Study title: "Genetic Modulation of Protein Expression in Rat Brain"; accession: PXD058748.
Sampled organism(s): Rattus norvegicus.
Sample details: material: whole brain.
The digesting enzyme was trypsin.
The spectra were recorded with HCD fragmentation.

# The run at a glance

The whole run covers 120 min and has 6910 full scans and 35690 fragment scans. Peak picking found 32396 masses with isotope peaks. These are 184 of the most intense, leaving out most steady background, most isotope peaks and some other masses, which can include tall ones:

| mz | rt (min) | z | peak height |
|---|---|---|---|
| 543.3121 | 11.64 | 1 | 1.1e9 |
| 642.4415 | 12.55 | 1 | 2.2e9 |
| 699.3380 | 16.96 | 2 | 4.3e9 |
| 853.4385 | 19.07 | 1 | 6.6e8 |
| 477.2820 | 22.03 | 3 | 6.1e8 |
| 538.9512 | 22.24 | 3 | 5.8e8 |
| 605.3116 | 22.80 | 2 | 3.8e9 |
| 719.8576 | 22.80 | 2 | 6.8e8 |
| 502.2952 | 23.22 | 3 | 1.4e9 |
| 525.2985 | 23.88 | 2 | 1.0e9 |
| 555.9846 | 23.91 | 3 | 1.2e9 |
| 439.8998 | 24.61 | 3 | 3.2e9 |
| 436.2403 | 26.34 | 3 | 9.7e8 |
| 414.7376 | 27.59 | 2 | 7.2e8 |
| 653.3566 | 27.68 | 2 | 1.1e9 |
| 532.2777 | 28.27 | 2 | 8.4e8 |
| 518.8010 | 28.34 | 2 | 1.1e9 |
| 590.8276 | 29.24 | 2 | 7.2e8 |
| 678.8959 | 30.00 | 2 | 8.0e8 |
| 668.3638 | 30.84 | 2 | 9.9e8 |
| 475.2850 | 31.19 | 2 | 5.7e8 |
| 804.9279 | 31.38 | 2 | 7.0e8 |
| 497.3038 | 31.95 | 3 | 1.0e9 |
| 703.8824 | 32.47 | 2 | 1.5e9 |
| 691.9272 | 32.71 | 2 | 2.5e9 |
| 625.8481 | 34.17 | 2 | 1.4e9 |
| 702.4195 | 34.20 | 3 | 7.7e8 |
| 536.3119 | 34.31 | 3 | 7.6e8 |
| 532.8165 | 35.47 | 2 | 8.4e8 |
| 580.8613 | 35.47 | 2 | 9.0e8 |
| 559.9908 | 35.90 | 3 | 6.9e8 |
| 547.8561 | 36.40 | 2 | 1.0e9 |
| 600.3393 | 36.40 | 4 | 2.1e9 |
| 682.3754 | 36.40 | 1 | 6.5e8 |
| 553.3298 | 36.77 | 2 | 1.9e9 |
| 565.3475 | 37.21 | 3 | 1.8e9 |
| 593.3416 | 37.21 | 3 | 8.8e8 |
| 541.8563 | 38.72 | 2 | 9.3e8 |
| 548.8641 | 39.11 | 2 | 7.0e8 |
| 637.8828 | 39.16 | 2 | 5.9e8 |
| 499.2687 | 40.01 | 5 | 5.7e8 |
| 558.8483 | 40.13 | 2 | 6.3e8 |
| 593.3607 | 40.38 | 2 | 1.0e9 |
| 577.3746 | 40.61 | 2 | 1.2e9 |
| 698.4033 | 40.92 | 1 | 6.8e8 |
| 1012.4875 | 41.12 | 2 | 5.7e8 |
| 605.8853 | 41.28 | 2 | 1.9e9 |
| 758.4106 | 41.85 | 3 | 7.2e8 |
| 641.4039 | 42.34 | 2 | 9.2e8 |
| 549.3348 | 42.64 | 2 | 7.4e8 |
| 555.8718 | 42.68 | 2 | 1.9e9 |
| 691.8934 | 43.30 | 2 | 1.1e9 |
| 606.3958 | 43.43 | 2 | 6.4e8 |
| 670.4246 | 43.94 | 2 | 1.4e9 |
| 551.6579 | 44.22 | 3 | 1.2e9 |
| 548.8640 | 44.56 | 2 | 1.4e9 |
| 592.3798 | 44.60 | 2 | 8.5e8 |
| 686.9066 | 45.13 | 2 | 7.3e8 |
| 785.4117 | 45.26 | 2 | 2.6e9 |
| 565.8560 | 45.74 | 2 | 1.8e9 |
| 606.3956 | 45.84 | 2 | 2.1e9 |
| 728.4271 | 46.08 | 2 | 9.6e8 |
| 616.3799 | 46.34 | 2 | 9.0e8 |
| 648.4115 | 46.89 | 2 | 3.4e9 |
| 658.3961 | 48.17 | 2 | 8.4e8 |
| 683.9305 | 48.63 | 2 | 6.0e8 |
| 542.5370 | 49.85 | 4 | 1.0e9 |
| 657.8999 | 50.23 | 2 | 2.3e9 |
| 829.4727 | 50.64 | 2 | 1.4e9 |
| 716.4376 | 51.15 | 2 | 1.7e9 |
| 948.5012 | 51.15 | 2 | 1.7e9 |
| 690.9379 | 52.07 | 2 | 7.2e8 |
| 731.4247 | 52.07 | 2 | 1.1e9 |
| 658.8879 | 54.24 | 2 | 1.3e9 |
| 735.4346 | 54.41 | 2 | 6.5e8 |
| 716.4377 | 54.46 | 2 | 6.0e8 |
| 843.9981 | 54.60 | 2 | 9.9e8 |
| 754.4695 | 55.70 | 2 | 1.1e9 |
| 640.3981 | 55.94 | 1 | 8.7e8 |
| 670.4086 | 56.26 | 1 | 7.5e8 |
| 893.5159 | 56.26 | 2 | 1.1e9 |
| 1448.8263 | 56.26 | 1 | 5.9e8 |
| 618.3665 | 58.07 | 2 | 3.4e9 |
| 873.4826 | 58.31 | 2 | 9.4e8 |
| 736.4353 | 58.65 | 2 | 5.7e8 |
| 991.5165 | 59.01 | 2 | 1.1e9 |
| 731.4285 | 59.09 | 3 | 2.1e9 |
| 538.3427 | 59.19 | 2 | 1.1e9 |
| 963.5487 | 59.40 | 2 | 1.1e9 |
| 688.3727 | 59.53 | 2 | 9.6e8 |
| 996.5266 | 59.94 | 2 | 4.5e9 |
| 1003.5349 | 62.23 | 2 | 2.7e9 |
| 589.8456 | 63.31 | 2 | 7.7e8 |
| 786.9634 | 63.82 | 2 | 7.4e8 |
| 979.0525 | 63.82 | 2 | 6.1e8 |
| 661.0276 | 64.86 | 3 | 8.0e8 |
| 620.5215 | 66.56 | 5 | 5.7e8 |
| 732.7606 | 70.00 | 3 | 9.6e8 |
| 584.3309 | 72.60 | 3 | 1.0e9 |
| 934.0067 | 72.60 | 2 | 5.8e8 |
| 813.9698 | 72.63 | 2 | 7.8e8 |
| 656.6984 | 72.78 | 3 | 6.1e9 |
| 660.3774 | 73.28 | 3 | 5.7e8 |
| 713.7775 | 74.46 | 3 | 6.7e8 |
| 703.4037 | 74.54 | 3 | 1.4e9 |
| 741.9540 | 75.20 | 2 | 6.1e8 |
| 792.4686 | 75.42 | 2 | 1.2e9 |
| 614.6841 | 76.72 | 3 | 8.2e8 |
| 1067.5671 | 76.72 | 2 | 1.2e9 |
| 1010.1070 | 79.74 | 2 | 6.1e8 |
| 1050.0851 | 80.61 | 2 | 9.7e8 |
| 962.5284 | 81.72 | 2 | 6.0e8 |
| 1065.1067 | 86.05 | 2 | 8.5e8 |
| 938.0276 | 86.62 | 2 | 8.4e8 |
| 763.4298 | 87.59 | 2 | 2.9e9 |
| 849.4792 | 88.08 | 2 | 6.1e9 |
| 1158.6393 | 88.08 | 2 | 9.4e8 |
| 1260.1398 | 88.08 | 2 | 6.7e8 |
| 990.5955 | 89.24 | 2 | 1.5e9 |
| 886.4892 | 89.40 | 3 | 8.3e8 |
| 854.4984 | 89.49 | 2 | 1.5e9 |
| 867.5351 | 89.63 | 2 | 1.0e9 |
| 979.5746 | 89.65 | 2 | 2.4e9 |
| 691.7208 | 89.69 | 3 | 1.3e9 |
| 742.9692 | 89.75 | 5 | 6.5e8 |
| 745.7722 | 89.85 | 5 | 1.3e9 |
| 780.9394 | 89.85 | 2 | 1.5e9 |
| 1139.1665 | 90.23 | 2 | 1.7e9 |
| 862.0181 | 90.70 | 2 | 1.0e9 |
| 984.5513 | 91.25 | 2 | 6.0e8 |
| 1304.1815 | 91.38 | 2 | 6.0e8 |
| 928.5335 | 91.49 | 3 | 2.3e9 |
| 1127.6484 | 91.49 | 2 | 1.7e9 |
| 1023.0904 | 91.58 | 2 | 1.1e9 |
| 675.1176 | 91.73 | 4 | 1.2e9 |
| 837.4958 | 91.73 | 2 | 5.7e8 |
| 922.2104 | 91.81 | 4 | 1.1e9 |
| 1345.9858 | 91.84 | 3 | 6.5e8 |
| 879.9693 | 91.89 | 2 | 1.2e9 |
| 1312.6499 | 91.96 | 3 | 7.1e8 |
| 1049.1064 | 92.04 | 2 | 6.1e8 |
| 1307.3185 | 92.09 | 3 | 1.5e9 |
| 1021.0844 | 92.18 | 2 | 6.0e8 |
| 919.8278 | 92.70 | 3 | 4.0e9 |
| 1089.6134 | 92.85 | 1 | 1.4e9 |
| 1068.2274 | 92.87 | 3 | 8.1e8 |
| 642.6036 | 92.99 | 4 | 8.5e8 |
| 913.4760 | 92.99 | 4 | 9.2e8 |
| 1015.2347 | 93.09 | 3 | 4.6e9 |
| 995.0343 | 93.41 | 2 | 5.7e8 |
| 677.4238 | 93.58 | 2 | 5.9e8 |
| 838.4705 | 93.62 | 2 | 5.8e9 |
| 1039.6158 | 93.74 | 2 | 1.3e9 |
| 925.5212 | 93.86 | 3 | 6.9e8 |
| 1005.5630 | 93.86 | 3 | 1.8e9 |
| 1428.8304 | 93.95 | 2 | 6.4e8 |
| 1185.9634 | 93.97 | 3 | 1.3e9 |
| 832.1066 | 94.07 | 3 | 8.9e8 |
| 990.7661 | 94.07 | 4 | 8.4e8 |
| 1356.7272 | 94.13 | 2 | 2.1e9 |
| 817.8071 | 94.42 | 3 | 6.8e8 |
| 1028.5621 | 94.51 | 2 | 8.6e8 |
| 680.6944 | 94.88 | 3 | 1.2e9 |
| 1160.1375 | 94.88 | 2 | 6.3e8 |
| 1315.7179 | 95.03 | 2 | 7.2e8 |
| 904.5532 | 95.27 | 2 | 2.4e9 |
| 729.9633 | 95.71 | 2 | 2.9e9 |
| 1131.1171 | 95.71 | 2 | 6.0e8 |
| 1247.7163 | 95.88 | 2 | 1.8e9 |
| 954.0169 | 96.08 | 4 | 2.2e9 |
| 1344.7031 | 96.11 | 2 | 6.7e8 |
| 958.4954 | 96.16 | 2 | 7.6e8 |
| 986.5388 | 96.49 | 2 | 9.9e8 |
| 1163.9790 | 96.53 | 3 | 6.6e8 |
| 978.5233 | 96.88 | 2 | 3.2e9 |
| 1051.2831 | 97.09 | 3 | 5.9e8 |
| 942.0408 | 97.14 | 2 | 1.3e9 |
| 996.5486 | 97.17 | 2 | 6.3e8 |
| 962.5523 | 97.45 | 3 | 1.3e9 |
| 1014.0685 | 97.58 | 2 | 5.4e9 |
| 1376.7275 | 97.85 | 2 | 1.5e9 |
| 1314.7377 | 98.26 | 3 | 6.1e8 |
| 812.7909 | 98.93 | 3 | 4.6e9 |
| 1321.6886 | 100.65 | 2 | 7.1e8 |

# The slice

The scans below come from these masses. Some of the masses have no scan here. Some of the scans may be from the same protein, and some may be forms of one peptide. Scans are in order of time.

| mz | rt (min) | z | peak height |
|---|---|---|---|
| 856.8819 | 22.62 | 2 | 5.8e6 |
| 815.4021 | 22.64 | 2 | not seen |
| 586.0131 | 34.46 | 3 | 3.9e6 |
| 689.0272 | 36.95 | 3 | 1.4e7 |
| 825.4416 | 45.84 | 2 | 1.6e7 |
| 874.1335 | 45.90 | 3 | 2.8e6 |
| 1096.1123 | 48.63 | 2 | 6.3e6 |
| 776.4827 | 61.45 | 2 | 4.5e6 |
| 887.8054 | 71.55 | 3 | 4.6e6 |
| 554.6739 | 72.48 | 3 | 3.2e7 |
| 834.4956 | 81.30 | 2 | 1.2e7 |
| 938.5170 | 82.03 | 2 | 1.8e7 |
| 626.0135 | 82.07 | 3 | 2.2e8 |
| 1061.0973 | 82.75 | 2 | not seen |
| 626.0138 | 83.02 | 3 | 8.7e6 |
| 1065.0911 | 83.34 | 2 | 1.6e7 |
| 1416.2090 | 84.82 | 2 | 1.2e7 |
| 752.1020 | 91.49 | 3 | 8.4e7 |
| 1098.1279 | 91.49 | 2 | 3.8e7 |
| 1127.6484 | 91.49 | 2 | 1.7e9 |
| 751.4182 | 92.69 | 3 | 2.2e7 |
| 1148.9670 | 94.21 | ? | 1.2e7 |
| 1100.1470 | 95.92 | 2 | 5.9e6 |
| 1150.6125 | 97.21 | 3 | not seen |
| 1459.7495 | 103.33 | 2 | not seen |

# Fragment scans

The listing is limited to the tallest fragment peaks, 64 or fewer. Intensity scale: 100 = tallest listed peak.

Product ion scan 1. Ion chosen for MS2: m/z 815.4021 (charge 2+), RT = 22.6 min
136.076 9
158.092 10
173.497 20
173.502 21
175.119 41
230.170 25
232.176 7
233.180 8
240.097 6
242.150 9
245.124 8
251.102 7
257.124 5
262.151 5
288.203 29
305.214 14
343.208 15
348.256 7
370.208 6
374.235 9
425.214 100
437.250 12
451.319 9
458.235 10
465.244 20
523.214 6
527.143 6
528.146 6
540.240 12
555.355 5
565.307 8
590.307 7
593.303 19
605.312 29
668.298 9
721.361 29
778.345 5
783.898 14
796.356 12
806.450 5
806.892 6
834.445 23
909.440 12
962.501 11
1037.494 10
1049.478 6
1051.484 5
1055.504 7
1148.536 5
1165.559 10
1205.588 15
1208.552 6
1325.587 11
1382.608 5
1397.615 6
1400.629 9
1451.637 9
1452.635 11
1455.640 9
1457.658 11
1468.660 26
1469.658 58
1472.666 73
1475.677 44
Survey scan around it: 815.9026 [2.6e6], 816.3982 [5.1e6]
Peptide call: [TMTpro]-C[Carbamidomethyl]QQLQQDYSR (high)
From: CDK5 regulatory subunit-associated protein 3 (Cdk5rap3, Q9JLH7)
Fragment ions: {"y1": 175.119, "y2": 262.151, "y3": 425.214, "y4": 540.240, "y5": 668.298, "y6": 796.356, "y7": 909.440, "y8": 1037.494, "y9": 1165.559, "b1": 465.244, "b2": 593.303, "b3": 721.361, "b4": 834.445, "b5": 962.501, "b7": 1205.588, "y1-NH3": 158.092, "y2-NH3": 245.124, "y4-NH3": 523.214, "y6-H2O": 778.345, "y9-NH3": 1148.536, "a1": 437.250, "a2": 565.307, "a4": 806.450, "parent-NH3²⁺": 806.892, "internal-QL": 242.150, "internal-YS": 251.102, "internal-QQ": 257.124, "internal-QQL": 370.208, "immonium Y": 136.076, "cleaved tag": 305.214}

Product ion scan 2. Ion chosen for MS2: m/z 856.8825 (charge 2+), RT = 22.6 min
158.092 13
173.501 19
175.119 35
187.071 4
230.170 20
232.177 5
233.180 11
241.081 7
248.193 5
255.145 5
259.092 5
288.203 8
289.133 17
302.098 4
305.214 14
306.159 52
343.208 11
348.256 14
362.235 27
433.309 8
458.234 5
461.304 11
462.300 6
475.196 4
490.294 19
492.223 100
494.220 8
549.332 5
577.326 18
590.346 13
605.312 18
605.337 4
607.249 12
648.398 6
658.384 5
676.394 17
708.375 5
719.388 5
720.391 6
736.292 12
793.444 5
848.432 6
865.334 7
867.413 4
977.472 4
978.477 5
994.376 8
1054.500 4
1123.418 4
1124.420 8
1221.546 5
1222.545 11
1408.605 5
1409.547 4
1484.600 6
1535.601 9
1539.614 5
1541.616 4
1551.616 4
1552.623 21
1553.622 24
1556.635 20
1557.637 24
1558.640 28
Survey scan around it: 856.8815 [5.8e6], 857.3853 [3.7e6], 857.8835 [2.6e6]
Peptide call: [TMTpro]-GVEEEEEDGEMR (high)
From: Small nuclear ribonucleoprotein F (Snrpf, A6IFZ1)
Fragment ions: {"y1": 175.119, "y2": 306.159, "y4": 492.223, "y5": 607.249, "y6": 736.292, "y7": 865.334, "y8": 994.376, "y9": 1123.418, "b1": 362.235, "b2": 461.304, "b3": 590.346, "b4": 719.388, "b5": 848.432, "b6": 977.472, "b8": 1221.546, "y1-NH3": 158.092, "y2-NH3": 289.133, "y4-NH3": 475.196, "a2": 433.309, "internal-GE": 187.071, "internal-EE-H2O": 241.081, "internal-EE": 259.092, "internal-EDG": 302.098, "cleaved tag": 305.214, "b6 iso1": 978.477}

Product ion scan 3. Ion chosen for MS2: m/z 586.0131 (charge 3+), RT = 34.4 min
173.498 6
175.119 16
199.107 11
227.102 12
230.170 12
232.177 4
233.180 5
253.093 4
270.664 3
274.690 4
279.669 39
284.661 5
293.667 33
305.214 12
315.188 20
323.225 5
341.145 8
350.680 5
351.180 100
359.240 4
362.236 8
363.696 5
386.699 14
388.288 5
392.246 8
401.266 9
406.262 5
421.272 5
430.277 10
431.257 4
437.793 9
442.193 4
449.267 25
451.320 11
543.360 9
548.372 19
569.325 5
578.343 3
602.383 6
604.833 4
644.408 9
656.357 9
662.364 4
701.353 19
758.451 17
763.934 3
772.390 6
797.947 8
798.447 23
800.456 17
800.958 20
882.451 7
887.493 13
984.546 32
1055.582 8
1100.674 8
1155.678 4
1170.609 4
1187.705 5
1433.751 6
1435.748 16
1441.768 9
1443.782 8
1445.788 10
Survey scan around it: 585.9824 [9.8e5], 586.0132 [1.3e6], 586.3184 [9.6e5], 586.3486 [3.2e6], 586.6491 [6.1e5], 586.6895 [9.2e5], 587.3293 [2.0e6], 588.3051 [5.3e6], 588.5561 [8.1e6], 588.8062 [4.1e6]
Peptide call: [TMTpro]-TYSPELGRPK[TMTpro] (fairly high)
From: Spermatogenesis-defective protein 39 homolog (Vipas39, Q5PQN6)
Fragment ions: {"y1": 451.320, "y2": 548.372, "y2²⁺": 274.690, "y5²⁺": 437.793, "y7": 1100.674, "y8": 1187.705, "b1": 406.262, "b2": 569.325, "b3": 656.357, "b5": 882.451, "b8²⁺": 604.833, "cleaved tag": 305.214}

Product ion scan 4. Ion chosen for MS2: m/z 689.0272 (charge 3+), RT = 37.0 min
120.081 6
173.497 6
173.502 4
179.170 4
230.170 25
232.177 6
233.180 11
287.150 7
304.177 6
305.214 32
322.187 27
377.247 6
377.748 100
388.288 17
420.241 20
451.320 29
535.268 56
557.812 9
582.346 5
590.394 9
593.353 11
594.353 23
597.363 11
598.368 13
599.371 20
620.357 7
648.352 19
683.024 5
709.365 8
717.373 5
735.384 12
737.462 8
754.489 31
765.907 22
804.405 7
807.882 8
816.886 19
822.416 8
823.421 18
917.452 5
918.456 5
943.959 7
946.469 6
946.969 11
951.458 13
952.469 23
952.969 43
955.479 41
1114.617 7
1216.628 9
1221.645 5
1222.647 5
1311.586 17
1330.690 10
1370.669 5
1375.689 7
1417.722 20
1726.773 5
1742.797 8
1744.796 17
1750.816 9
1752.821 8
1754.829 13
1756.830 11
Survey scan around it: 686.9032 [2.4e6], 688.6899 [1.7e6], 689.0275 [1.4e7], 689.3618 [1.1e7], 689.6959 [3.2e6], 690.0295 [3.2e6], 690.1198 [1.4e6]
Peptide call: [TMTpro]-DDISSETSGDFRK[TMTpro] (high)
From: Annexin A3 (Anxa3, P14669)
Fragment ions: {"y1": 451.320, "y3": 754.489, "y3²⁺": 377.748, "y7": 1114.617, "y7²⁺": 557.812, "y9": 1330.690, "y10": 1417.722, "y10²⁺": 709.365, "y11²⁺": 765.907, "y12²⁺": 823.421, "b1": 420.241, "b2": 535.268, "b3": 648.352, "b4": 735.384, "b5": 822.416, "b6": 951.458, "b10": 1311.586, "b12²⁺": 807.882, "y2-NH3": 590.394, "y3-NH3": 737.462, "b4-H2O": 717.373, "b5-H2O": 804.405, "a3": 620.357, "parent-H2O³⁺": 683.024, "internal-FR": 304.177, "immonium F": 120.081, "cleaved tag": 305.214}

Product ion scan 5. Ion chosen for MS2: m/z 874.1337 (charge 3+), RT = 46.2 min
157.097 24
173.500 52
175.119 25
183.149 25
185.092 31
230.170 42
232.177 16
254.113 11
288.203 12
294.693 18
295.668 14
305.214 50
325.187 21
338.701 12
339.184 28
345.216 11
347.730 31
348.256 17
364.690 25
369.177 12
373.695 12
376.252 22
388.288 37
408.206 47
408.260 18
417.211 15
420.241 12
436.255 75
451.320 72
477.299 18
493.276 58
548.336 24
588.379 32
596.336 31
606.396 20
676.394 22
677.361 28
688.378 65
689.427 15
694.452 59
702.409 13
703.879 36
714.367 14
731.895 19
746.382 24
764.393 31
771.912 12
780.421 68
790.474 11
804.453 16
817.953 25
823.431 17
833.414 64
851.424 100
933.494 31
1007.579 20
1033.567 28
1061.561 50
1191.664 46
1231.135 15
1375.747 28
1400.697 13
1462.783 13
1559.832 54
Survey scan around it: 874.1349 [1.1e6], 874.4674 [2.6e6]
Peptide call: [TMTpro]-MGPSSSPIPSPSPSPTDSK[TMTpro]R (high)
From: Protein kinase C gamma type (Prkcg, P63319)
Fragment ions: {"y1": 175.119, "y3": 694.452, "y3²⁺": 347.730, "y6": 1007.579, "y8": 1191.664, "y8²⁺": 596.336, "y10": 1375.747, "y10²⁺": 688.378, "y11": 1462.783, "y11²⁺": 731.895, "y12": 1559.832, "y12²⁺": 780.421, "b1": 436.255, "b2": 493.276, "b4": 677.361, "b5": 764.393, "b6": 851.424, "b8": 1061.561, "y12-NH3²⁺": 771.912, "b5-H2O": 746.382, "b6-H2O": 833.414, "a1": 408.260, "a6": 823.431, "a8": 1033.567, "internal-PS-CO": 157.097, "internal-PS": 185.092, "internal-PSPS": 369.177, "cleaved tag": 305.214}

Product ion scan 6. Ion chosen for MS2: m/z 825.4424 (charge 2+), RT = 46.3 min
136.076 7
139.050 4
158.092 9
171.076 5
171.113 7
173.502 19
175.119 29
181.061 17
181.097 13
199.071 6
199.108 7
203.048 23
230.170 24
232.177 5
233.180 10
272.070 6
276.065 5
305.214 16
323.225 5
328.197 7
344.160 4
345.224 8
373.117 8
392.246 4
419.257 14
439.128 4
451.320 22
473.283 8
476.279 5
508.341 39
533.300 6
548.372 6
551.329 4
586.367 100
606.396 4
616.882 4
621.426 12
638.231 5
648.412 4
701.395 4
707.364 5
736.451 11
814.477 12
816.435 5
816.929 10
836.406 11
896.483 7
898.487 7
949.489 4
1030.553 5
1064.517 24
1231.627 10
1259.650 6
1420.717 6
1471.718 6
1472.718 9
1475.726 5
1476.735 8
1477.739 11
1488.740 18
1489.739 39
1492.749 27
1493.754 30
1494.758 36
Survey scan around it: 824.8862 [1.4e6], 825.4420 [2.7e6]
Peptide call: [TMTpro]-NGGSSELDLQGIR (high)
From: Canopy 2 homolog (Zebrafish) (Cnpy2, A0A8I6APW9)
Fragment ions: {"y1": 175.119, "y3": 345.224, "y4": 473.283, "y5": 586.367, "y6": 701.395, "y7": 814.477, "y9": 1030.553, "y12": 1231.627, "b1": 419.257, "b2": 476.279, "b3": 533.300, "b5": 707.364, "b6": 836.406, "b7": 949.489, "b8": 1064.517, "y1-NH3": 158.092, "y3-NH3": 328.197, "parent-H2O²⁺": 816.435, "parent-NH3²⁺": 816.929, "cleaved tag": 305.214}

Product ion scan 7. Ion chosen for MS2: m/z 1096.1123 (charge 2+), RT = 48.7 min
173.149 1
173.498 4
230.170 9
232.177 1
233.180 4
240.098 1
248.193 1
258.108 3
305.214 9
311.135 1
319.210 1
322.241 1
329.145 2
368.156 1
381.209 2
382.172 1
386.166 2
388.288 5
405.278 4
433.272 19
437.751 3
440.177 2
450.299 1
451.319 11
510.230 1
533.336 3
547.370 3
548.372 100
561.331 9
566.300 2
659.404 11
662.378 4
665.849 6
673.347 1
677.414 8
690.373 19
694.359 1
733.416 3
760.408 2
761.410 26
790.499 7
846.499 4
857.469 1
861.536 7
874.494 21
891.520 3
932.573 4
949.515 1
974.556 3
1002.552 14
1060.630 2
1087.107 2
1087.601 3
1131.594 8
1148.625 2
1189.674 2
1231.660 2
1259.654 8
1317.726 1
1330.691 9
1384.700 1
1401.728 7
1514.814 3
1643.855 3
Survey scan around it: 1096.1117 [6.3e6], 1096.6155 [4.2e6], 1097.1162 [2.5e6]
Peptide call: [TMTpro]-QQEALQEQAALEPK[TMTpro] (high)
From: CDK5 regulatory subunit-associated protein 3 (Cdk5rap3, Q9JLH7)
Fragment ions: {"y1": 451.319, "y2": 548.372, "y3": 677.414, "y4": 790.499, "y5": 861.536, "y6": 932.573, "y7": 1060.630, "y8": 1189.674, "y9": 1317.726, "b1": 433.272, "b2": 561.331, "b3": 690.373, "b4": 761.410, "b5": 874.494, "b6": 1002.552, "b7": 1131.594, "b8": 1259.654, "b9": 1330.691, "b10": 1401.728, "b11": 1514.814, "b12": 1643.855, "y3-H2O": 659.404, "b3-NH3": 673.347, "b5-NH3": 857.469, "b10-NH3": 1384.700, "a1": 405.278, "a2": 533.336, "a3": 662.378, "a4": 733.416, "a5": 846.499, "a6": 974.556, "a8": 1231.660, "parent-H2O²⁺": 1087.107, "parent-NH3²⁺": 1087.601, "internal-QE-H2O": 240.098, "internal-QE": 258.108, "internal-QEA-H2O": 311.135, "internal-QEA": 329.145, "internal-QEQ-H2O": 368.156, "internal-QEQ": 386.166, "cleaved tag": 305.214}

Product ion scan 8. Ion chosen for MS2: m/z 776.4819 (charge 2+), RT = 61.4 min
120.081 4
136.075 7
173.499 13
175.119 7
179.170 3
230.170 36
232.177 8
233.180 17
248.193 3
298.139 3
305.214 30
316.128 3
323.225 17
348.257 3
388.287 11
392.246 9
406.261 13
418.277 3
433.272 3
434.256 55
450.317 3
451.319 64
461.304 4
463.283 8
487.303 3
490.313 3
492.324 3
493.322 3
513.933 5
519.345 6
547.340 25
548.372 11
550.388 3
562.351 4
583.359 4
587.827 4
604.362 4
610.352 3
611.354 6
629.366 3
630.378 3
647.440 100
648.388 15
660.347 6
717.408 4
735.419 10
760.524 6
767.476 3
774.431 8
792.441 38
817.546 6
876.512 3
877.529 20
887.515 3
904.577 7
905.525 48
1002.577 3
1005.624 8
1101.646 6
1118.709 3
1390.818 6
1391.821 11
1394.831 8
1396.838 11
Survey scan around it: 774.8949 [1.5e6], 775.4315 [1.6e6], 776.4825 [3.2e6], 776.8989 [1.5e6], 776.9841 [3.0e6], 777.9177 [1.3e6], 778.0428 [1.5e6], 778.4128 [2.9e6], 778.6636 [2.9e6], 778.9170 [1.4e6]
Peptide call: [TMTpro]-EITSGLPVK[TMTpro] (high)
From: Amyloid protein-binding protein 2 (Appbp2, A5HK05)
Fragment ions: {"y1": 451.319, "y2": 550.388, "y3": 647.440, "y4": 760.524, "y5": 817.546, "y6": 904.577, "y7": 1005.624, "y8": 1118.709, "b1": 434.256, "b2": 547.340, "b3": 648.388, "b4": 735.419, "b5": 792.441, "b6": 905.525, "b7": 1002.577, "b8": 1101.646, "b3-H2O": 630.378, "b4-H2O": 717.408, "b5-H2O": 774.431, "b6-H2O": 887.515, "a1": 406.261, "a2": 519.345, "a6": 877.529, "parent-H2O²⁺": 767.476, "cleaved tag": 305.214}

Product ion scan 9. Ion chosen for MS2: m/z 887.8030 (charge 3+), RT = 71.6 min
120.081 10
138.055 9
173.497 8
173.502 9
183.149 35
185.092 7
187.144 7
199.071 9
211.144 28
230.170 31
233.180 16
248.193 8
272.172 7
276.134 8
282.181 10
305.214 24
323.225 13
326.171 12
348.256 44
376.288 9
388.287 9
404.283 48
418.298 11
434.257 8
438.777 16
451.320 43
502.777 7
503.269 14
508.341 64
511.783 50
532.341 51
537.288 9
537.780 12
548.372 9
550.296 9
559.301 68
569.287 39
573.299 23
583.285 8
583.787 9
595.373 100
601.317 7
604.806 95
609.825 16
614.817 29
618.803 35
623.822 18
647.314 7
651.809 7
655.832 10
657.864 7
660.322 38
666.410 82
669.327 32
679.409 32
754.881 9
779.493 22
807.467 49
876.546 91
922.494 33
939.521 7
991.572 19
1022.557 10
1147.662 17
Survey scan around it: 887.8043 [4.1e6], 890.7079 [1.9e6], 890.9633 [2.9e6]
Peptide call: [TMTpro]-VQFQDM[Oxidation]C[Carbamidomethyl]ATIGVDPLASGK[TMTpro] (high)
From: Vacuolar-sorting protein SNF8 (Snf8, Q5RK19)
Fragment ions: {"y1": 451.320, "y2": 508.341, "y3": 595.373, "y4": 666.410, "y5": 779.493, "y6": 876.546, "y6²⁺": 438.777, "y7": 991.572, "y9": 1147.662, "b1": 404.283, "b2": 532.341, "b3": 679.409, "b4": 807.467, "b5": 922.494, "a1": 376.288, "internal-PL-CO": 183.149, "internal-PL": 211.144, "internal-QF": 276.134, "internal-PLA": 282.181, "internal-DPL": 326.171, "immonium F": 120.081, "cleaved tag": 305.214}

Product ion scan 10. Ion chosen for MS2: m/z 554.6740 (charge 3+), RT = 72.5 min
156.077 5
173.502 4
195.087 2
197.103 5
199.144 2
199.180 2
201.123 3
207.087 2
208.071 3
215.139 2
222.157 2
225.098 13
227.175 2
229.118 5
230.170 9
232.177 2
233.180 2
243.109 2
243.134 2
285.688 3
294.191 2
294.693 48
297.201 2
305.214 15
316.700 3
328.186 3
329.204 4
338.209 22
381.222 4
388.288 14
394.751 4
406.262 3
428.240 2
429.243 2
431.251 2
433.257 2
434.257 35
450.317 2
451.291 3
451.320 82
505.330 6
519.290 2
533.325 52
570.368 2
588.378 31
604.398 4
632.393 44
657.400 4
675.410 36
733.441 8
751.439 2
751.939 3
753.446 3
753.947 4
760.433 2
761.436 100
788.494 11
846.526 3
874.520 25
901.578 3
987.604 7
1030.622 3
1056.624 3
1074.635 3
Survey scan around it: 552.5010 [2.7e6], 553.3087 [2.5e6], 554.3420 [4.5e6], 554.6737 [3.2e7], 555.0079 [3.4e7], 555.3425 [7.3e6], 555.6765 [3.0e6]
Peptide call: [TMTpro]-EVVEILSHK[TMTpro] (high)
From: Delphilin (Grid2ip, A0A8I6A1R4)
Fragment ions: {"y1": 451.320, "y2": 588.378, "y2²⁺": 294.693, "y3": 675.410, "y3²⁺": 338.209, "y4": 788.494, "y4²⁺": 394.751, "y5": 901.578, "y5²⁺": 451.291, "y6": 1030.622, "b1": 434.257, "b2": 533.325, "b3": 632.393, "b4": 761.436, "b5": 874.520, "b6": 987.604, "b7": 1074.635, "y2-H2O": 570.368, "y3-H2O": 657.400, "y3-H2O²⁺": 329.204, "b7-H2O": 1056.624, "a1": 406.262, "a2": 505.330, "a3": 604.398, "a4": 733.441, "a5": 846.526, "internal-SH-CO": 197.103, "internal-VV": 199.144, "internal-IL-CO": 199.180, "internal-LS": 201.123, "internal-SH-H2O": 207.087, "internal-EI-CO": 215.139, "internal-SH": 225.098, "internal-IL": 227.175, "internal-VE": 229.118, "internal-EI": 243.134, "internal-VVE": 328.186, "cleaved tag": 305.214}

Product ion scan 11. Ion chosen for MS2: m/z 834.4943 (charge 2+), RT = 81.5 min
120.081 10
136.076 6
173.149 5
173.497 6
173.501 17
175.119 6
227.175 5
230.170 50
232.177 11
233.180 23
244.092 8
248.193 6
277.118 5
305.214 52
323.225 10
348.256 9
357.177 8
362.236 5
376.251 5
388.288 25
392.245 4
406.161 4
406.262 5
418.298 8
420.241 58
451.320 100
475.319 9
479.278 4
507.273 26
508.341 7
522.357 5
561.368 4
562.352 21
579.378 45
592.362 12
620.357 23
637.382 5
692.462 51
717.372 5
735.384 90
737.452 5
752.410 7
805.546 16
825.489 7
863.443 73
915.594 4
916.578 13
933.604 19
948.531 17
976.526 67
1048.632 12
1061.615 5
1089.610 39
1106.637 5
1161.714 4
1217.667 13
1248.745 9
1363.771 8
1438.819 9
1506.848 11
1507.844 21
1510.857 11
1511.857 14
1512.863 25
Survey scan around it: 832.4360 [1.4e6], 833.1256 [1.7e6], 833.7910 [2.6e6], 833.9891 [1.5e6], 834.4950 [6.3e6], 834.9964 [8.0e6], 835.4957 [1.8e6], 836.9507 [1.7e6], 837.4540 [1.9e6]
Peptide call: [TMTpro]-DSLDQLLQK[TMTpro] (high)
From: Zinc finger ZZ-type and EF-hand domain containing 1 (Zzef1, D3ZG78)
Fragment ions: {"y1": 451.320, "y2": 579.378, "y3": 692.462, "y4": 805.546, "y5": 933.604, "y6": 1048.632, "y7": 1161.714, "y8": 1248.745, "b1": 420.241, "b2": 507.273, "b3": 620.357, "b4": 735.384, "b5": 863.443, "b6": 976.526, "b7": 1089.610, "b8": 1217.667, "y2-H2O": 561.368, "y2-NH3": 562.352, "y5-NH3": 916.578, "b4-H2O": 717.372, "a1": 392.245, "a2": 479.278, "a3": 592.362, "a6": 948.531, "a7": 1061.615, "parent-H2O²⁺": 825.489, "internal-LL": 227.175, "internal-DQ": 244.092, "internal-LDQ": 357.177, "cleaved tag": 305.214}

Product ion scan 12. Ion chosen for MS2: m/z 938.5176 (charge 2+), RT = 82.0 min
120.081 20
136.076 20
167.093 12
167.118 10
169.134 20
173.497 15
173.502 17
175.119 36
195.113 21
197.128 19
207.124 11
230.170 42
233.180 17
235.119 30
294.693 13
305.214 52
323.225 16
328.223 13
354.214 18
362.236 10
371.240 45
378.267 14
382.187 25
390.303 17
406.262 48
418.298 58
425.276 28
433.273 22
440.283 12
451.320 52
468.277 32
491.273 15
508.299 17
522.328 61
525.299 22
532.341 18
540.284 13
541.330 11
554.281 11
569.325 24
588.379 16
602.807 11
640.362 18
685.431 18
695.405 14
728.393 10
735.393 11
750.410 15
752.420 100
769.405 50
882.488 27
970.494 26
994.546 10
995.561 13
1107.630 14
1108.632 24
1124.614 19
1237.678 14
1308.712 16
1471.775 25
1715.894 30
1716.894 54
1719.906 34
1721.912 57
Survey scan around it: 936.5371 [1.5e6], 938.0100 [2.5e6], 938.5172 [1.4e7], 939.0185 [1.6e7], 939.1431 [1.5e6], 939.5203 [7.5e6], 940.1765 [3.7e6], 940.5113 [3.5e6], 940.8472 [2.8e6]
Peptide call: [TMTpro]-TYAEILEPFHPVR (high)
From: NADH dehydrogenase [ubiquinone] 1 subunit C2 (Ndufc2, A6I691)
Fragment ions: {"y1": 175.119, "y3": 371.240, "y4": 508.299, "y6": 752.420, "y8": 994.546, "y9": 1107.630, "b1": 406.262, "b2": 569.325, "b3": 640.362, "b4": 769.405, "b5": 882.488, "b7": 1124.614, "y3-NH3": 354.214, "y4-NH3": 491.273, "y6-NH3": 735.393, "a1": 378.267, "a2": 541.330, "internal-PFH": 382.187, "immonium F": 120.081, "immonium Y": 136.076, "cleaved tag": 305.214}

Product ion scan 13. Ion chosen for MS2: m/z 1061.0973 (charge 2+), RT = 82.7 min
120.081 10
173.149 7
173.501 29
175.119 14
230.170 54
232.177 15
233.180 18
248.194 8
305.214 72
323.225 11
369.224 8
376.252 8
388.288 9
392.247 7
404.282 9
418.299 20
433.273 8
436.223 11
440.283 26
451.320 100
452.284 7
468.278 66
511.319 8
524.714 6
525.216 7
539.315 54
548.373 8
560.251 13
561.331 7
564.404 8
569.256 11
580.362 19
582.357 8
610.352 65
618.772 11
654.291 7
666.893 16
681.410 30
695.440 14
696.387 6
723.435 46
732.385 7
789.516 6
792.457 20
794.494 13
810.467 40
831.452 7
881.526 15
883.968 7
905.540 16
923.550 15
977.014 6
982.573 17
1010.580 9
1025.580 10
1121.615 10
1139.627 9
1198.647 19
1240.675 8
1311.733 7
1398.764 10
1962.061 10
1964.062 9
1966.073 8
Peptide call: [TMTpro]-YAALSLSETSLTEK[TMTpro] (high)
From: Apical junction component 1 homolog (Ajm1, D3ZTF0)
Fragment ions: {"y1": 451.320, "y2": 580.362, "y3": 681.410, "y4": 794.494, "y5": 881.526, "y6": 982.573, "y8": 1198.647, "y9": 1311.733, "y10": 1398.764, "b1": 468.278, "b2": 539.315, "b3": 610.352, "b4": 723.435, "b5": 810.467, "b6": 923.550, "b7": 1010.580, "b8": 1139.627, "b9": 1240.675, "b5-H2O": 792.457, "b6-H2O": 905.540, "b8-H2O": 1121.615, "a1": 440.283, "a2": 511.319, "a3": 582.357, "a4": 695.440, "cleaved tag": 305.214}

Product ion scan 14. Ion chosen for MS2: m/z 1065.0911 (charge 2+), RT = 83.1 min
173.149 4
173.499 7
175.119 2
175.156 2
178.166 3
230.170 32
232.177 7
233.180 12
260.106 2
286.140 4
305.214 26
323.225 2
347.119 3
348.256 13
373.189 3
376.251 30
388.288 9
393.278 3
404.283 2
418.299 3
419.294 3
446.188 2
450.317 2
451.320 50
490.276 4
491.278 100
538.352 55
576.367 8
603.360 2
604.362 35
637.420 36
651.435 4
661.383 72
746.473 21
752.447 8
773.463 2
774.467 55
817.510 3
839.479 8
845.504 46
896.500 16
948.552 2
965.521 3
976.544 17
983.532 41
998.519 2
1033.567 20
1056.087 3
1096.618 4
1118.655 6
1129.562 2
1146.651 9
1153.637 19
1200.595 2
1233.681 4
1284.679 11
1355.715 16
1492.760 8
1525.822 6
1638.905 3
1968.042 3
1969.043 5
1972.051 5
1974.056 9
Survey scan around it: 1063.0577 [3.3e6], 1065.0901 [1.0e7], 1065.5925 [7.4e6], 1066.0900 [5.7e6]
Peptide call: [TMTpro]-ADIGIAMGISGSDVSK[TMTpro] (high)
From: Sodium/potassium-transporting ATPase subunit alpha-2 (Atp1a2, P06686)
Fragment ions: {"y1": 451.320, "y2": 538.352, "y3": 637.420, "y4": 752.447, "y5": 839.479, "y6": 896.500, "y7": 983.532, "y8": 1096.618, "y9": 1153.637, "y10": 1284.679, "y11": 1355.715, "y13": 1525.822, "y14": 1638.905, "b1": 376.251, "b2": 491.278, "b3": 604.362, "b4": 661.383, "b5": 774.467, "b6": 845.504, "b7": 976.544, "b8": 1033.567, "b9": 1146.651, "b10": 1233.681, "b13": 1492.760, "y7-H2O": 965.521, "a1": 348.256, "a3": 576.367, "a5": 746.473, "a6": 817.510, "a7": 948.552, "a9": 1118.655, "parent-H2O²⁺": 1056.087, "internal-AMG": 260.106, "internal-DIG": 286.140, "internal-SGSD": 347.119, "internal-GIAM": 373.189, "cleaved tag": 305.214}

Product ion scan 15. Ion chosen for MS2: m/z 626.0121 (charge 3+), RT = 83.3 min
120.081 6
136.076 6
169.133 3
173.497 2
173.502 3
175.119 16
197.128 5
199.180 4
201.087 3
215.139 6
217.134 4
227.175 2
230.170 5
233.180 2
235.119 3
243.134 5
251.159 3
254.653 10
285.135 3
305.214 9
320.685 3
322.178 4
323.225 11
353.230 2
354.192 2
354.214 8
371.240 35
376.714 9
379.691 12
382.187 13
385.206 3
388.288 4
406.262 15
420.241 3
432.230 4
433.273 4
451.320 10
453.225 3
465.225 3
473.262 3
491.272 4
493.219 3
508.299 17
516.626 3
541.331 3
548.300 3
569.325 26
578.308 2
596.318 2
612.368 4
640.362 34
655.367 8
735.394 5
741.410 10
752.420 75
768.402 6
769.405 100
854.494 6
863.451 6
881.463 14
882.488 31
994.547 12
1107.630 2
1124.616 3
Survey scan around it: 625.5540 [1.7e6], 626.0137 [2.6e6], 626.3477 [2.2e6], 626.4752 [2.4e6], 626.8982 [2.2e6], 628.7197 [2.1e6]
The same neutral mass as scan 12, at another charge. Shared peaks include that scan's b5, b7, y1, y3, y4, y6, y8 and y9.
Peptide call: [TMTpro]-TYAEILEPFHPVR (high)
From: NADH dehydrogenase [ubiquinone] 1 subunit C2 (Ndufc2, A6I691)
Fragment ions: {"y1": 175.119, "y3": 371.240, "y4": 508.299, "y4²⁺": 254.653, "y5": 655.367, "y6": 752.420, "y6²⁺": 376.714, "y7": 881.463, "y8": 994.547, "y9": 1107.630, "b1": 406.262, "b2": 569.325, "b3": 640.362, "b4": 769.405, "b5": 882.488, "b7": 1124.616, "y3-H2O": 353.230, "y3-NH3": 354.214, "y4-NH3": 491.272, "y6-NH3": 735.394, "y7-H2O": 863.451, "y7-H2O²⁺": 432.230, "a2": 541.331, "a3": 612.368, "a4": 741.410, "a5": 854.494, "internal-PV-CO": 169.133, "internal-PV": 197.128, "internal-IL-CO": 199.180, "internal-AE": 201.087, "internal-EI-CO": 215.139, "internal-IL": 227.175, "internal-HP": 235.119, "internal-EI": 243.134, "internal-FH": 285.135, "internal-PFH": 382.187, "internal-PFHPV": 578.308, "immonium F": 120.081, "immonium Y": 136.076, "cleaved tag": 305.214}

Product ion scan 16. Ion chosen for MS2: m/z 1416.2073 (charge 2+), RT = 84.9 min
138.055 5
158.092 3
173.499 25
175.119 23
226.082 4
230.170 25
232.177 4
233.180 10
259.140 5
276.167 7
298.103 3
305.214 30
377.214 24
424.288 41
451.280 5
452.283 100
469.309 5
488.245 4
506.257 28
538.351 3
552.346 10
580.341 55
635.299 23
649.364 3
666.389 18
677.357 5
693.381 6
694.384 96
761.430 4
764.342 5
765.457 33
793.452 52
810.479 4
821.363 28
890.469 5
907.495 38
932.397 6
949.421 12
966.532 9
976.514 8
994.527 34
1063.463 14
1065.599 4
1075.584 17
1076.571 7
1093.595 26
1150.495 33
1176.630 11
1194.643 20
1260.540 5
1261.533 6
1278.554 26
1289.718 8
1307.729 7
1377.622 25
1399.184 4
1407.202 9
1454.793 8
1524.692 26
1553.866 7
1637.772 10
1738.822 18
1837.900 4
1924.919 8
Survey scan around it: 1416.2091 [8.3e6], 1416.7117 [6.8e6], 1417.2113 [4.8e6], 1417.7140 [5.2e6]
Peptide call: [TMTpro]-FQNVNSVTLFVQSNQGEEETTR (high)
From: Thioredoxin-like protein 1 (Txnl1, Q920J4)
Fragment ions: {"y1": 175.119, "y2": 276.167, "y3": 377.214, "y4": 506.257, "y5": 635.299, "y6": 764.342, "y7": 821.363, "y8": 949.421, "y9": 1063.463, "y10": 1150.495, "y11": 1278.554, "y12": 1377.622, "y13": 1524.692, "y14": 1637.772, "y15": 1738.822, "y16": 1837.900, "y17": 1924.919, "b1": 452.283, "b2": 580.341, "b3": 694.384, "b4": 793.452, "b5": 907.495, "b6": 994.527, "b7": 1093.595, "b8": 1194.643, "b9": 1307.729, "b10": 1454.793, "b11": 1553.866, "y1-NH3": 158.092, "y2-NH3": 259.140, "y4-H2O": 488.245, "y8-NH3": 932.397, "y11-H2O": 1260.540, "y11-NH3": 1261.533, "b3-NH3": 677.357, "b5-NH3": 890.469, "b6-H2O": 976.514, "b7-H2O": 1075.584, "b7-NH3": 1076.571, "b8-H2O": 1176.630, "b9-H2O": 1289.718, "a1": 424.288, "a2": 552.346, "a3": 666.389, "a4": 765.457, "a6": 966.532, "a7": 1065.599, "parent-H2O²⁺": 1407.202, "cleaved tag": 305.214}

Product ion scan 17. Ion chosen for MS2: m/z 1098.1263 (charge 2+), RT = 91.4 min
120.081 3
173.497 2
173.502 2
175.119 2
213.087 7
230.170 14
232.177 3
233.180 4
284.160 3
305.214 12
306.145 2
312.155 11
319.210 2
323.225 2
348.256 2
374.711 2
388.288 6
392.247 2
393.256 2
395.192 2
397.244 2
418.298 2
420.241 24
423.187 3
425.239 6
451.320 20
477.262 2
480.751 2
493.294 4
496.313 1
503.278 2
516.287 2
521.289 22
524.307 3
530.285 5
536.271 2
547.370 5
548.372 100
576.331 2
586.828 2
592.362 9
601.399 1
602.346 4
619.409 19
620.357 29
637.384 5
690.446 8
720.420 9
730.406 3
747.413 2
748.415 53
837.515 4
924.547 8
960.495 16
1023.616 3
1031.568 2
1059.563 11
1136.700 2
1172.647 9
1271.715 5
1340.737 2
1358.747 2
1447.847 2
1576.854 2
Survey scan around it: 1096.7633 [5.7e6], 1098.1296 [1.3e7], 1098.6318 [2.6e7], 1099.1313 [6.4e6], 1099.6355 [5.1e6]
Peptide call: [TMTpro]-DTVQPDVLVSFAAPK[TMTpro] (high)
From: YjeF N-terminal domain containing 3 (Yjefn3, F1M695)
Fragment ions: {"y1": 451.320, "y2": 548.372, "y3": 619.409, "y4": 690.446, "y5": 837.515, "y6": 924.547, "y7": 1023.616, "y8": 1136.700, "y11": 1447.847, "b1": 420.241, "b2": 521.289, "b3": 620.357, "b4": 748.415, "b6": 960.495, "b7": 1059.563, "b8": 1172.647, "b9": 1271.715, "b10": 1358.747, "b12": 1576.854, "y3-H2O": 601.399, "b2-H2O": 503.278, "b3-H2O": 602.346, "b4-H2O": 730.406, "b10-H2O": 1340.737, "a1": 392.247, "a2": 493.294, "a3": 592.362, "a4": 720.420, "a7": 1031.568, "internal-PD": 213.087, "internal-SFA": 306.145, "internal-PDV": 312.155, "internal-PDVL": 425.239, "internal-PDVLV": 524.307, "immonium F": 120.081, "cleaved tag": 305.214}

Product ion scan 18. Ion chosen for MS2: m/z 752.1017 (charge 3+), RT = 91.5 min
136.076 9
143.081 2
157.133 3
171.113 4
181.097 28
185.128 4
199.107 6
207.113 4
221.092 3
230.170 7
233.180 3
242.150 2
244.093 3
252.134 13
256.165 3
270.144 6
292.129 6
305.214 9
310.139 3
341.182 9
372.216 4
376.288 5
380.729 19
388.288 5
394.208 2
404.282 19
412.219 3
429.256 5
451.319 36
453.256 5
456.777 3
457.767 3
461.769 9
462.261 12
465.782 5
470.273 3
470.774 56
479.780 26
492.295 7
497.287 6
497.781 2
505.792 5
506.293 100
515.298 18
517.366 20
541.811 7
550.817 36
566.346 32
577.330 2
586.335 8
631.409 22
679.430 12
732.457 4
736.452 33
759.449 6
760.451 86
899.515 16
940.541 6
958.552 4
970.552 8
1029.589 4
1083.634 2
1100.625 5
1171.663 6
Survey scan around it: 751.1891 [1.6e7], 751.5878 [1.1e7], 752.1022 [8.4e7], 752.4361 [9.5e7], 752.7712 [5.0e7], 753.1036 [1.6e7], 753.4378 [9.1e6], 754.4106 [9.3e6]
Peptide call: [TMTpro]-VINEPTAAALAYGLDK[TMTpro] (high)
From: Stress-70 protein, mitochondrial (Hspa9, P48721)
Fragment ions: {"y1": 451.319, "y2": 566.346, "y3": 679.430, "y4": 736.452, "y5": 899.515, "y6": 970.552, "y7": 1083.634, "b1": 404.282, "b2": 517.366, "b3": 631.409, "b4": 760.451, "b6": 958.552, "b7": 1029.589, "b8": 1100.625, "b9": 1171.663, "b6-H2O": 940.541, "a1": 376.288, "a4": 732.457, "internal-AA": 143.081, "internal-AL-CO": 157.133, "internal-GL": 171.113, "internal-PT-H2O": 181.097, "internal-AL": 185.128, "internal-PT": 199.107, "internal-YG": 221.092, "internal-NE": 244.093, "internal-PTA-H2O": 252.134, "internal-AAL": 256.165, "internal-PTA": 270.144, "internal-AYG": 292.129, "internal-PTAA": 341.182, "internal-PTAAA": 412.219, "immonium Y": 136.076, "cleaved tag": 305.214}

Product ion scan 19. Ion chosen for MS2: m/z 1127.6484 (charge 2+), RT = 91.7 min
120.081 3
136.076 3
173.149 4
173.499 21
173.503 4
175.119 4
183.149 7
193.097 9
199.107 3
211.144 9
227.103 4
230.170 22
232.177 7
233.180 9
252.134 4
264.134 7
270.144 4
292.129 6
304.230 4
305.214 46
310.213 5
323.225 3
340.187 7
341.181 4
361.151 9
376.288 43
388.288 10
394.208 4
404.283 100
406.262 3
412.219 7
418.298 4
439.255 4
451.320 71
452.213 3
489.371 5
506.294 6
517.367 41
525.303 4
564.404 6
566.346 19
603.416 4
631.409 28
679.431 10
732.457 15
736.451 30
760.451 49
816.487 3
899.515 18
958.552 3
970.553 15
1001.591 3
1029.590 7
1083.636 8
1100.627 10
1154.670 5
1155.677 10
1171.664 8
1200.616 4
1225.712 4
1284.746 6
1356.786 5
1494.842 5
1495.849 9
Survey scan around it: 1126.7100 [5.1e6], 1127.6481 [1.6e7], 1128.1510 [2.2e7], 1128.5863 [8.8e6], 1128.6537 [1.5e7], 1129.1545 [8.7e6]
Same neutral mass as scan 18, in a different charge state and at about the same time. Shared peaks include that scan's b9, y1, y2, y3, y4, y5, y6 and y7.
Peptide call: [TMTpro]-VINEPTAAALAYGLDK[TMTpro] (high)
From: Stress-70 protein, mitochondrial (Hspa9, P48721)
Fragment ions: {"y1": 451.320, "y2": 566.346, "y3": 679.431, "y4": 736.451, "y5": 899.515, "y6": 970.553, "y7": 1083.636, "y8": 1154.670, "y9": 1225.712, "y12": 1494.842, "b1": 404.283, "b2": 517.367, "b3": 631.409, "b4": 760.451, "b6": 958.552, "b7": 1029.590, "b8": 1100.627, "b9": 1171.664, "b10": 1284.746, "a1": 376.288, "a2": 489.371, "a3": 603.416, "a4": 732.457, "a7": 1001.591, "internal-PT": 199.107, "internal-EP": 227.103, "internal-PTA-H2O": 252.134, "internal-PTA": 270.144, "internal-AYG": 292.129, "internal-PTAA": 341.181, "internal-PTAAA": 412.219, "internal-PTAAAL": 525.303, "immonium Y": 136.076, "cleaved tag": 305.214, "y12 iso1": 1495.849}

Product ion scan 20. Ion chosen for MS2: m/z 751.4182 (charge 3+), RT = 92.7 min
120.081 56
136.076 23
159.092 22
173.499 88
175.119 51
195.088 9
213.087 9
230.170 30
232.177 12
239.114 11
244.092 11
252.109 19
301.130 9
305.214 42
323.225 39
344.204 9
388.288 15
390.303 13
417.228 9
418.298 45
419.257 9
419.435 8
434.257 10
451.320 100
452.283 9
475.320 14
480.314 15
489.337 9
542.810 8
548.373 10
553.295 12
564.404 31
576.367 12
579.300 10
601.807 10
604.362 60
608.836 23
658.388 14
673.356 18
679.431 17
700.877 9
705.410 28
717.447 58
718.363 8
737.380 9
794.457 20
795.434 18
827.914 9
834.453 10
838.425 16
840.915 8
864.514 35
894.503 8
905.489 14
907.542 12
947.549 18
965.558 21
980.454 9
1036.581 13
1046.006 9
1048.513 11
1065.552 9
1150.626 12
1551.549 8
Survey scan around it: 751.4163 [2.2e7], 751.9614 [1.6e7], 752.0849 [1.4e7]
Peptide call: [TMTpro]-IADLFTHNEIDDLK[TMTpro] (high)
From: SANT and BTB domain regulator of class switch recombination (Sanbr, A1A5R8)
Fragment ions: {"y1": 451.320, "y2": 564.404, "y3": 679.431, "y4": 794.457, "y5": 907.542, "y6": 1036.581, "y7": 1150.626, "b1": 418.298, "b2": 489.337, "b3": 604.362, "b4": 717.447, "b5": 864.514, "b6": 965.558, "b8²⁺": 608.836, "b9²⁺": 673.356, "b6-H2O": 947.549, "b7-H2O²⁺": 542.810, "a1": 390.303, "a3": 576.367, "internal-TH": 239.114, "internal-NE": 244.092, "internal-HN": 252.109, "immonium F": 120.081, "cleaved tag": 305.214}

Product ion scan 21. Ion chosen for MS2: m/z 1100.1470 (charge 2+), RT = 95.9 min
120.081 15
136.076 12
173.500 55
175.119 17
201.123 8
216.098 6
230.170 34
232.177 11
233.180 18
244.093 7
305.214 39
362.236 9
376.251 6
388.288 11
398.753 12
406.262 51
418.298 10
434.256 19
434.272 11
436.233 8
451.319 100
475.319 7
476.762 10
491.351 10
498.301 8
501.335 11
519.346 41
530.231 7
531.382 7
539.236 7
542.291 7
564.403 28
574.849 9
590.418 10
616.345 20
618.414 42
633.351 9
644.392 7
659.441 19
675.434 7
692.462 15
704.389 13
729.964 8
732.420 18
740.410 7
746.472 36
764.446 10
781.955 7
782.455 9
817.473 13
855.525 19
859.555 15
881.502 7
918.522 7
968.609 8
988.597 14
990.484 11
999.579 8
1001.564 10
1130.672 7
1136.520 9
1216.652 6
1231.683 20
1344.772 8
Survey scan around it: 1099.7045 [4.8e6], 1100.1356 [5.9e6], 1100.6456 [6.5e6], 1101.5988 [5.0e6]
Peptide call: [TMTpro]-TIVQLENEIYQIK[TMTpro] (high)
From: Pre-mRNA-splicing factor SPF27 (Bcas2, F7F5E6)
Fragment ions: {"y1": 451.319, "y2": 564.403, "y3": 692.462, "y4": 855.525, "y5": 968.609, "b1": 406.262, "b2": 519.346, "b3": 618.414, "b4": 746.472, "b5": 859.555, "b6": 988.597, "b8": 1231.683, "b9": 1344.772, "y3-NH3": 675.434, "b2-H2O": 501.335, "a2": 491.351, "a3": 590.418, "internal-EN-CO": 216.098, "internal-EN": 244.093, "immonium Y": 136.076, "cleaved tag": 305.214}

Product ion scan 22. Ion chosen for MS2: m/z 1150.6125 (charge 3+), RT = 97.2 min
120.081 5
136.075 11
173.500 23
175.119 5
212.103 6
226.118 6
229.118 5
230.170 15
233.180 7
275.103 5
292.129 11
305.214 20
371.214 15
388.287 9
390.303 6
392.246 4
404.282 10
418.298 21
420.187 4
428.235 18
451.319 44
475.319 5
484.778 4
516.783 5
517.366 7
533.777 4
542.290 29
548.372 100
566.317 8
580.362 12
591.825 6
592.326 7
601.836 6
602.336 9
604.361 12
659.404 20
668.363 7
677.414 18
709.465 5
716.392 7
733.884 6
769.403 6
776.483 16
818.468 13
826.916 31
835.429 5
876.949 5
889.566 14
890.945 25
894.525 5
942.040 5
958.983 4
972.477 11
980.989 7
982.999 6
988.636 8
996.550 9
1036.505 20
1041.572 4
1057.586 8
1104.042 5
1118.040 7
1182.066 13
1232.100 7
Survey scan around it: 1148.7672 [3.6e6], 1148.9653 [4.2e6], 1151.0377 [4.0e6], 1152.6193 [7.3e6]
Peptide call: [TMTpro]-ERLDQLFEMADQYQYQVVLVEPK[TMTpro] (high)
From: 2',3'-cyclic-nucleotide 3'-phosphodiesterase (Cnp, P13233)
Fragment ions: {"y1": 451.319, "y2": 548.372, "y3": 677.414, "y4": 776.483, "y5": 889.566, "y6": 988.636, "b4": 818.468, "b8²⁺": 668.363, "b9²⁺": 733.884, "b10²⁺": 769.403, "b11²⁺": 826.916, "b12²⁺": 890.945, "b13²⁺": 972.477, "b14²⁺": 1036.505, "b15²⁺": 1118.040, "b16²⁺": 1182.066, "y3-H2O": 659.404, "internal-LD": 229.118, "internal-QY": 292.129, "internal-QYQ": 420.187, "immonium F": 120.081, "immonium Y": 136.075, "cleaved tag": 305.214}

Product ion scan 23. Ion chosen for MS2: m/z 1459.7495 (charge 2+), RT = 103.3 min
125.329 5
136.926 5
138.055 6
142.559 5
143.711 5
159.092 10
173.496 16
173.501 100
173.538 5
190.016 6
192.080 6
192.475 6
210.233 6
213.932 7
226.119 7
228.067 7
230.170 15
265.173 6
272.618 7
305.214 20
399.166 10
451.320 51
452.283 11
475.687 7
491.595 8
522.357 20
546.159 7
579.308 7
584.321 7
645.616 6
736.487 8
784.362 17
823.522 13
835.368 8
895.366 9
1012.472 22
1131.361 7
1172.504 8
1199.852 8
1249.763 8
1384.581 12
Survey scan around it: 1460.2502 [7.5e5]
Peptide call: [TMTpro]-FC[Carbamidomethyl]GDLDC[Carbamidomethyl]PDWVLAEISTLAK[TMTpro] (high)
From: COMM domain containing 4 (Commd4, A0A8I5ZSV2)
Fragment ions: {"y1": 451.320, "y2": 522.357, "y4": 736.487, "y5": 823.522, "y9": 1249.763, "b1": 452.283, "b4": 784.362, "b6": 1012.472, "b7": 1172.504, "b9": 1384.581, "a2": 584.321, "internal-PDW": 399.166, "immonium W": 159.092, "cleaved tag": 305.214}

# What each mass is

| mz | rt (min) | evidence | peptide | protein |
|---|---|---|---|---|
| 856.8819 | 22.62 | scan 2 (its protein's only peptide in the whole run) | [TMTpro]-GVEEEEEDGEMR | Snrpf (rests on one peptide) |
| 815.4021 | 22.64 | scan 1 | [TMTpro]-C[Carbamidomethyl]QQLQQDYSR | Cdk5rap3 |
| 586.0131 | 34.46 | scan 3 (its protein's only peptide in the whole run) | [TMTpro]-TYSPELGRPK[TMTpro] | Vipas39 (rests on one peptide) |
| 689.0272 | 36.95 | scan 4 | [TMTpro]-DDISSETSGDFRK[TMTpro] | Anxa3 |
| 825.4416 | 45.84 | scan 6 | [TMTpro]-NGGSSELDLQGIR | Cnpy2 |
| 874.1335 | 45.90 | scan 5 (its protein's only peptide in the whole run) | [TMTpro]-MGPSSSPIPSPSPSPTDSK[TMTpro]R | Prkcg (rests on one peptide) |
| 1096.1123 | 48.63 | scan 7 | [TMTpro]-QQEALQEQAALEPK[TMTpro] | Cdk5rap3 |
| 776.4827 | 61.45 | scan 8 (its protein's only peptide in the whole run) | [TMTpro]-EITSGLPVK[TMTpro] | Appbp2 (rests on one peptide) |
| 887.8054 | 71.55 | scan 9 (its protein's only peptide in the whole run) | [TMTpro]-VQFQDM[Oxidation]C[Carbamidomethyl]ATIGVDPLASGK[TMTpro] | Snf8 (rests on one peptide) |
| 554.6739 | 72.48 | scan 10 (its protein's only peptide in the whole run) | [TMTpro]-EVVEILSHK[TMTpro] | Grid2ip (rests on one peptide) |
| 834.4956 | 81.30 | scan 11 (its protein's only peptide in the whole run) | [TMTpro]-DSLDQLLQK[TMTpro] | Zzef1 (rests on one peptide) |
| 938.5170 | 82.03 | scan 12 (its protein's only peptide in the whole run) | [TMTpro]-TYAEILEPFHPVR | Ndufc2 (rests on one peptide) |
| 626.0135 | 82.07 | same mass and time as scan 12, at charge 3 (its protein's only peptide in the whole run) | [TMTpro]-TYAEILEPFHPVR | Ndufc2 (rests on one peptide) |
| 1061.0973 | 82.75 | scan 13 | [TMTpro]-YAALSLSETSLTEK[TMTpro] | Ajm1 |
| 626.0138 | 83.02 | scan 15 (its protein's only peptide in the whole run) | [TMTpro]-TYAEILEPFHPVR | Ndufc2 (rests on one peptide) |
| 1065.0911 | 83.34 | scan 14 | [TMTpro]-ADIGIAMGISGSDVSK[TMTpro] | Atp1a2 |
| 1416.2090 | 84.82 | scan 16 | [TMTpro]-FQNVNSVTLFVQSNQGEEETTR | Txnl1 |
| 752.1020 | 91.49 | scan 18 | [TMTpro]-VINEPTAAALAYGLDK[TMTpro] | Hspa9 |
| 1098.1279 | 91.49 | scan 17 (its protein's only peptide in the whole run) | [TMTpro]-DTVQPDVLVSFAAPK[TMTpro] | Yjefn3 (rests on one peptide) |
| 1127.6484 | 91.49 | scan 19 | [TMTpro]-VINEPTAAALAYGLDK[TMTpro] | Hspa9 |
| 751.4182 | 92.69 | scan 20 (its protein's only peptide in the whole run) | [TMTpro]-IADLFTHNEIDDLK[TMTpro] | Sanbr (rests on one peptide) |
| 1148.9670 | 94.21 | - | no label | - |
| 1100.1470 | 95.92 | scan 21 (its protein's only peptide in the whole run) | [TMTpro]-TIVQLENEIYQIK[TMTpro] | Bcas2 (rests on one peptide) |
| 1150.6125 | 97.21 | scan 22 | [TMTpro]-ERLDQLFEMADQYQYQVVLVEPK[TMTpro] | Cnp |
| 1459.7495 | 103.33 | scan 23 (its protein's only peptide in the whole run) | [TMTpro]-FC[Carbamidomethyl]GDLDC[Carbamidomethyl]PDWVLAEISTLAK[TMTpro] | Commd4 (rests on one peptide) |

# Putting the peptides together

- Scans 1 and 7: 2 peptides of CDK5 regulatory subunit-associated protein 3 (Cdk5rap3, Q9JLH7). These scans cover residues 136-145 and 456-469 of its 504 residues.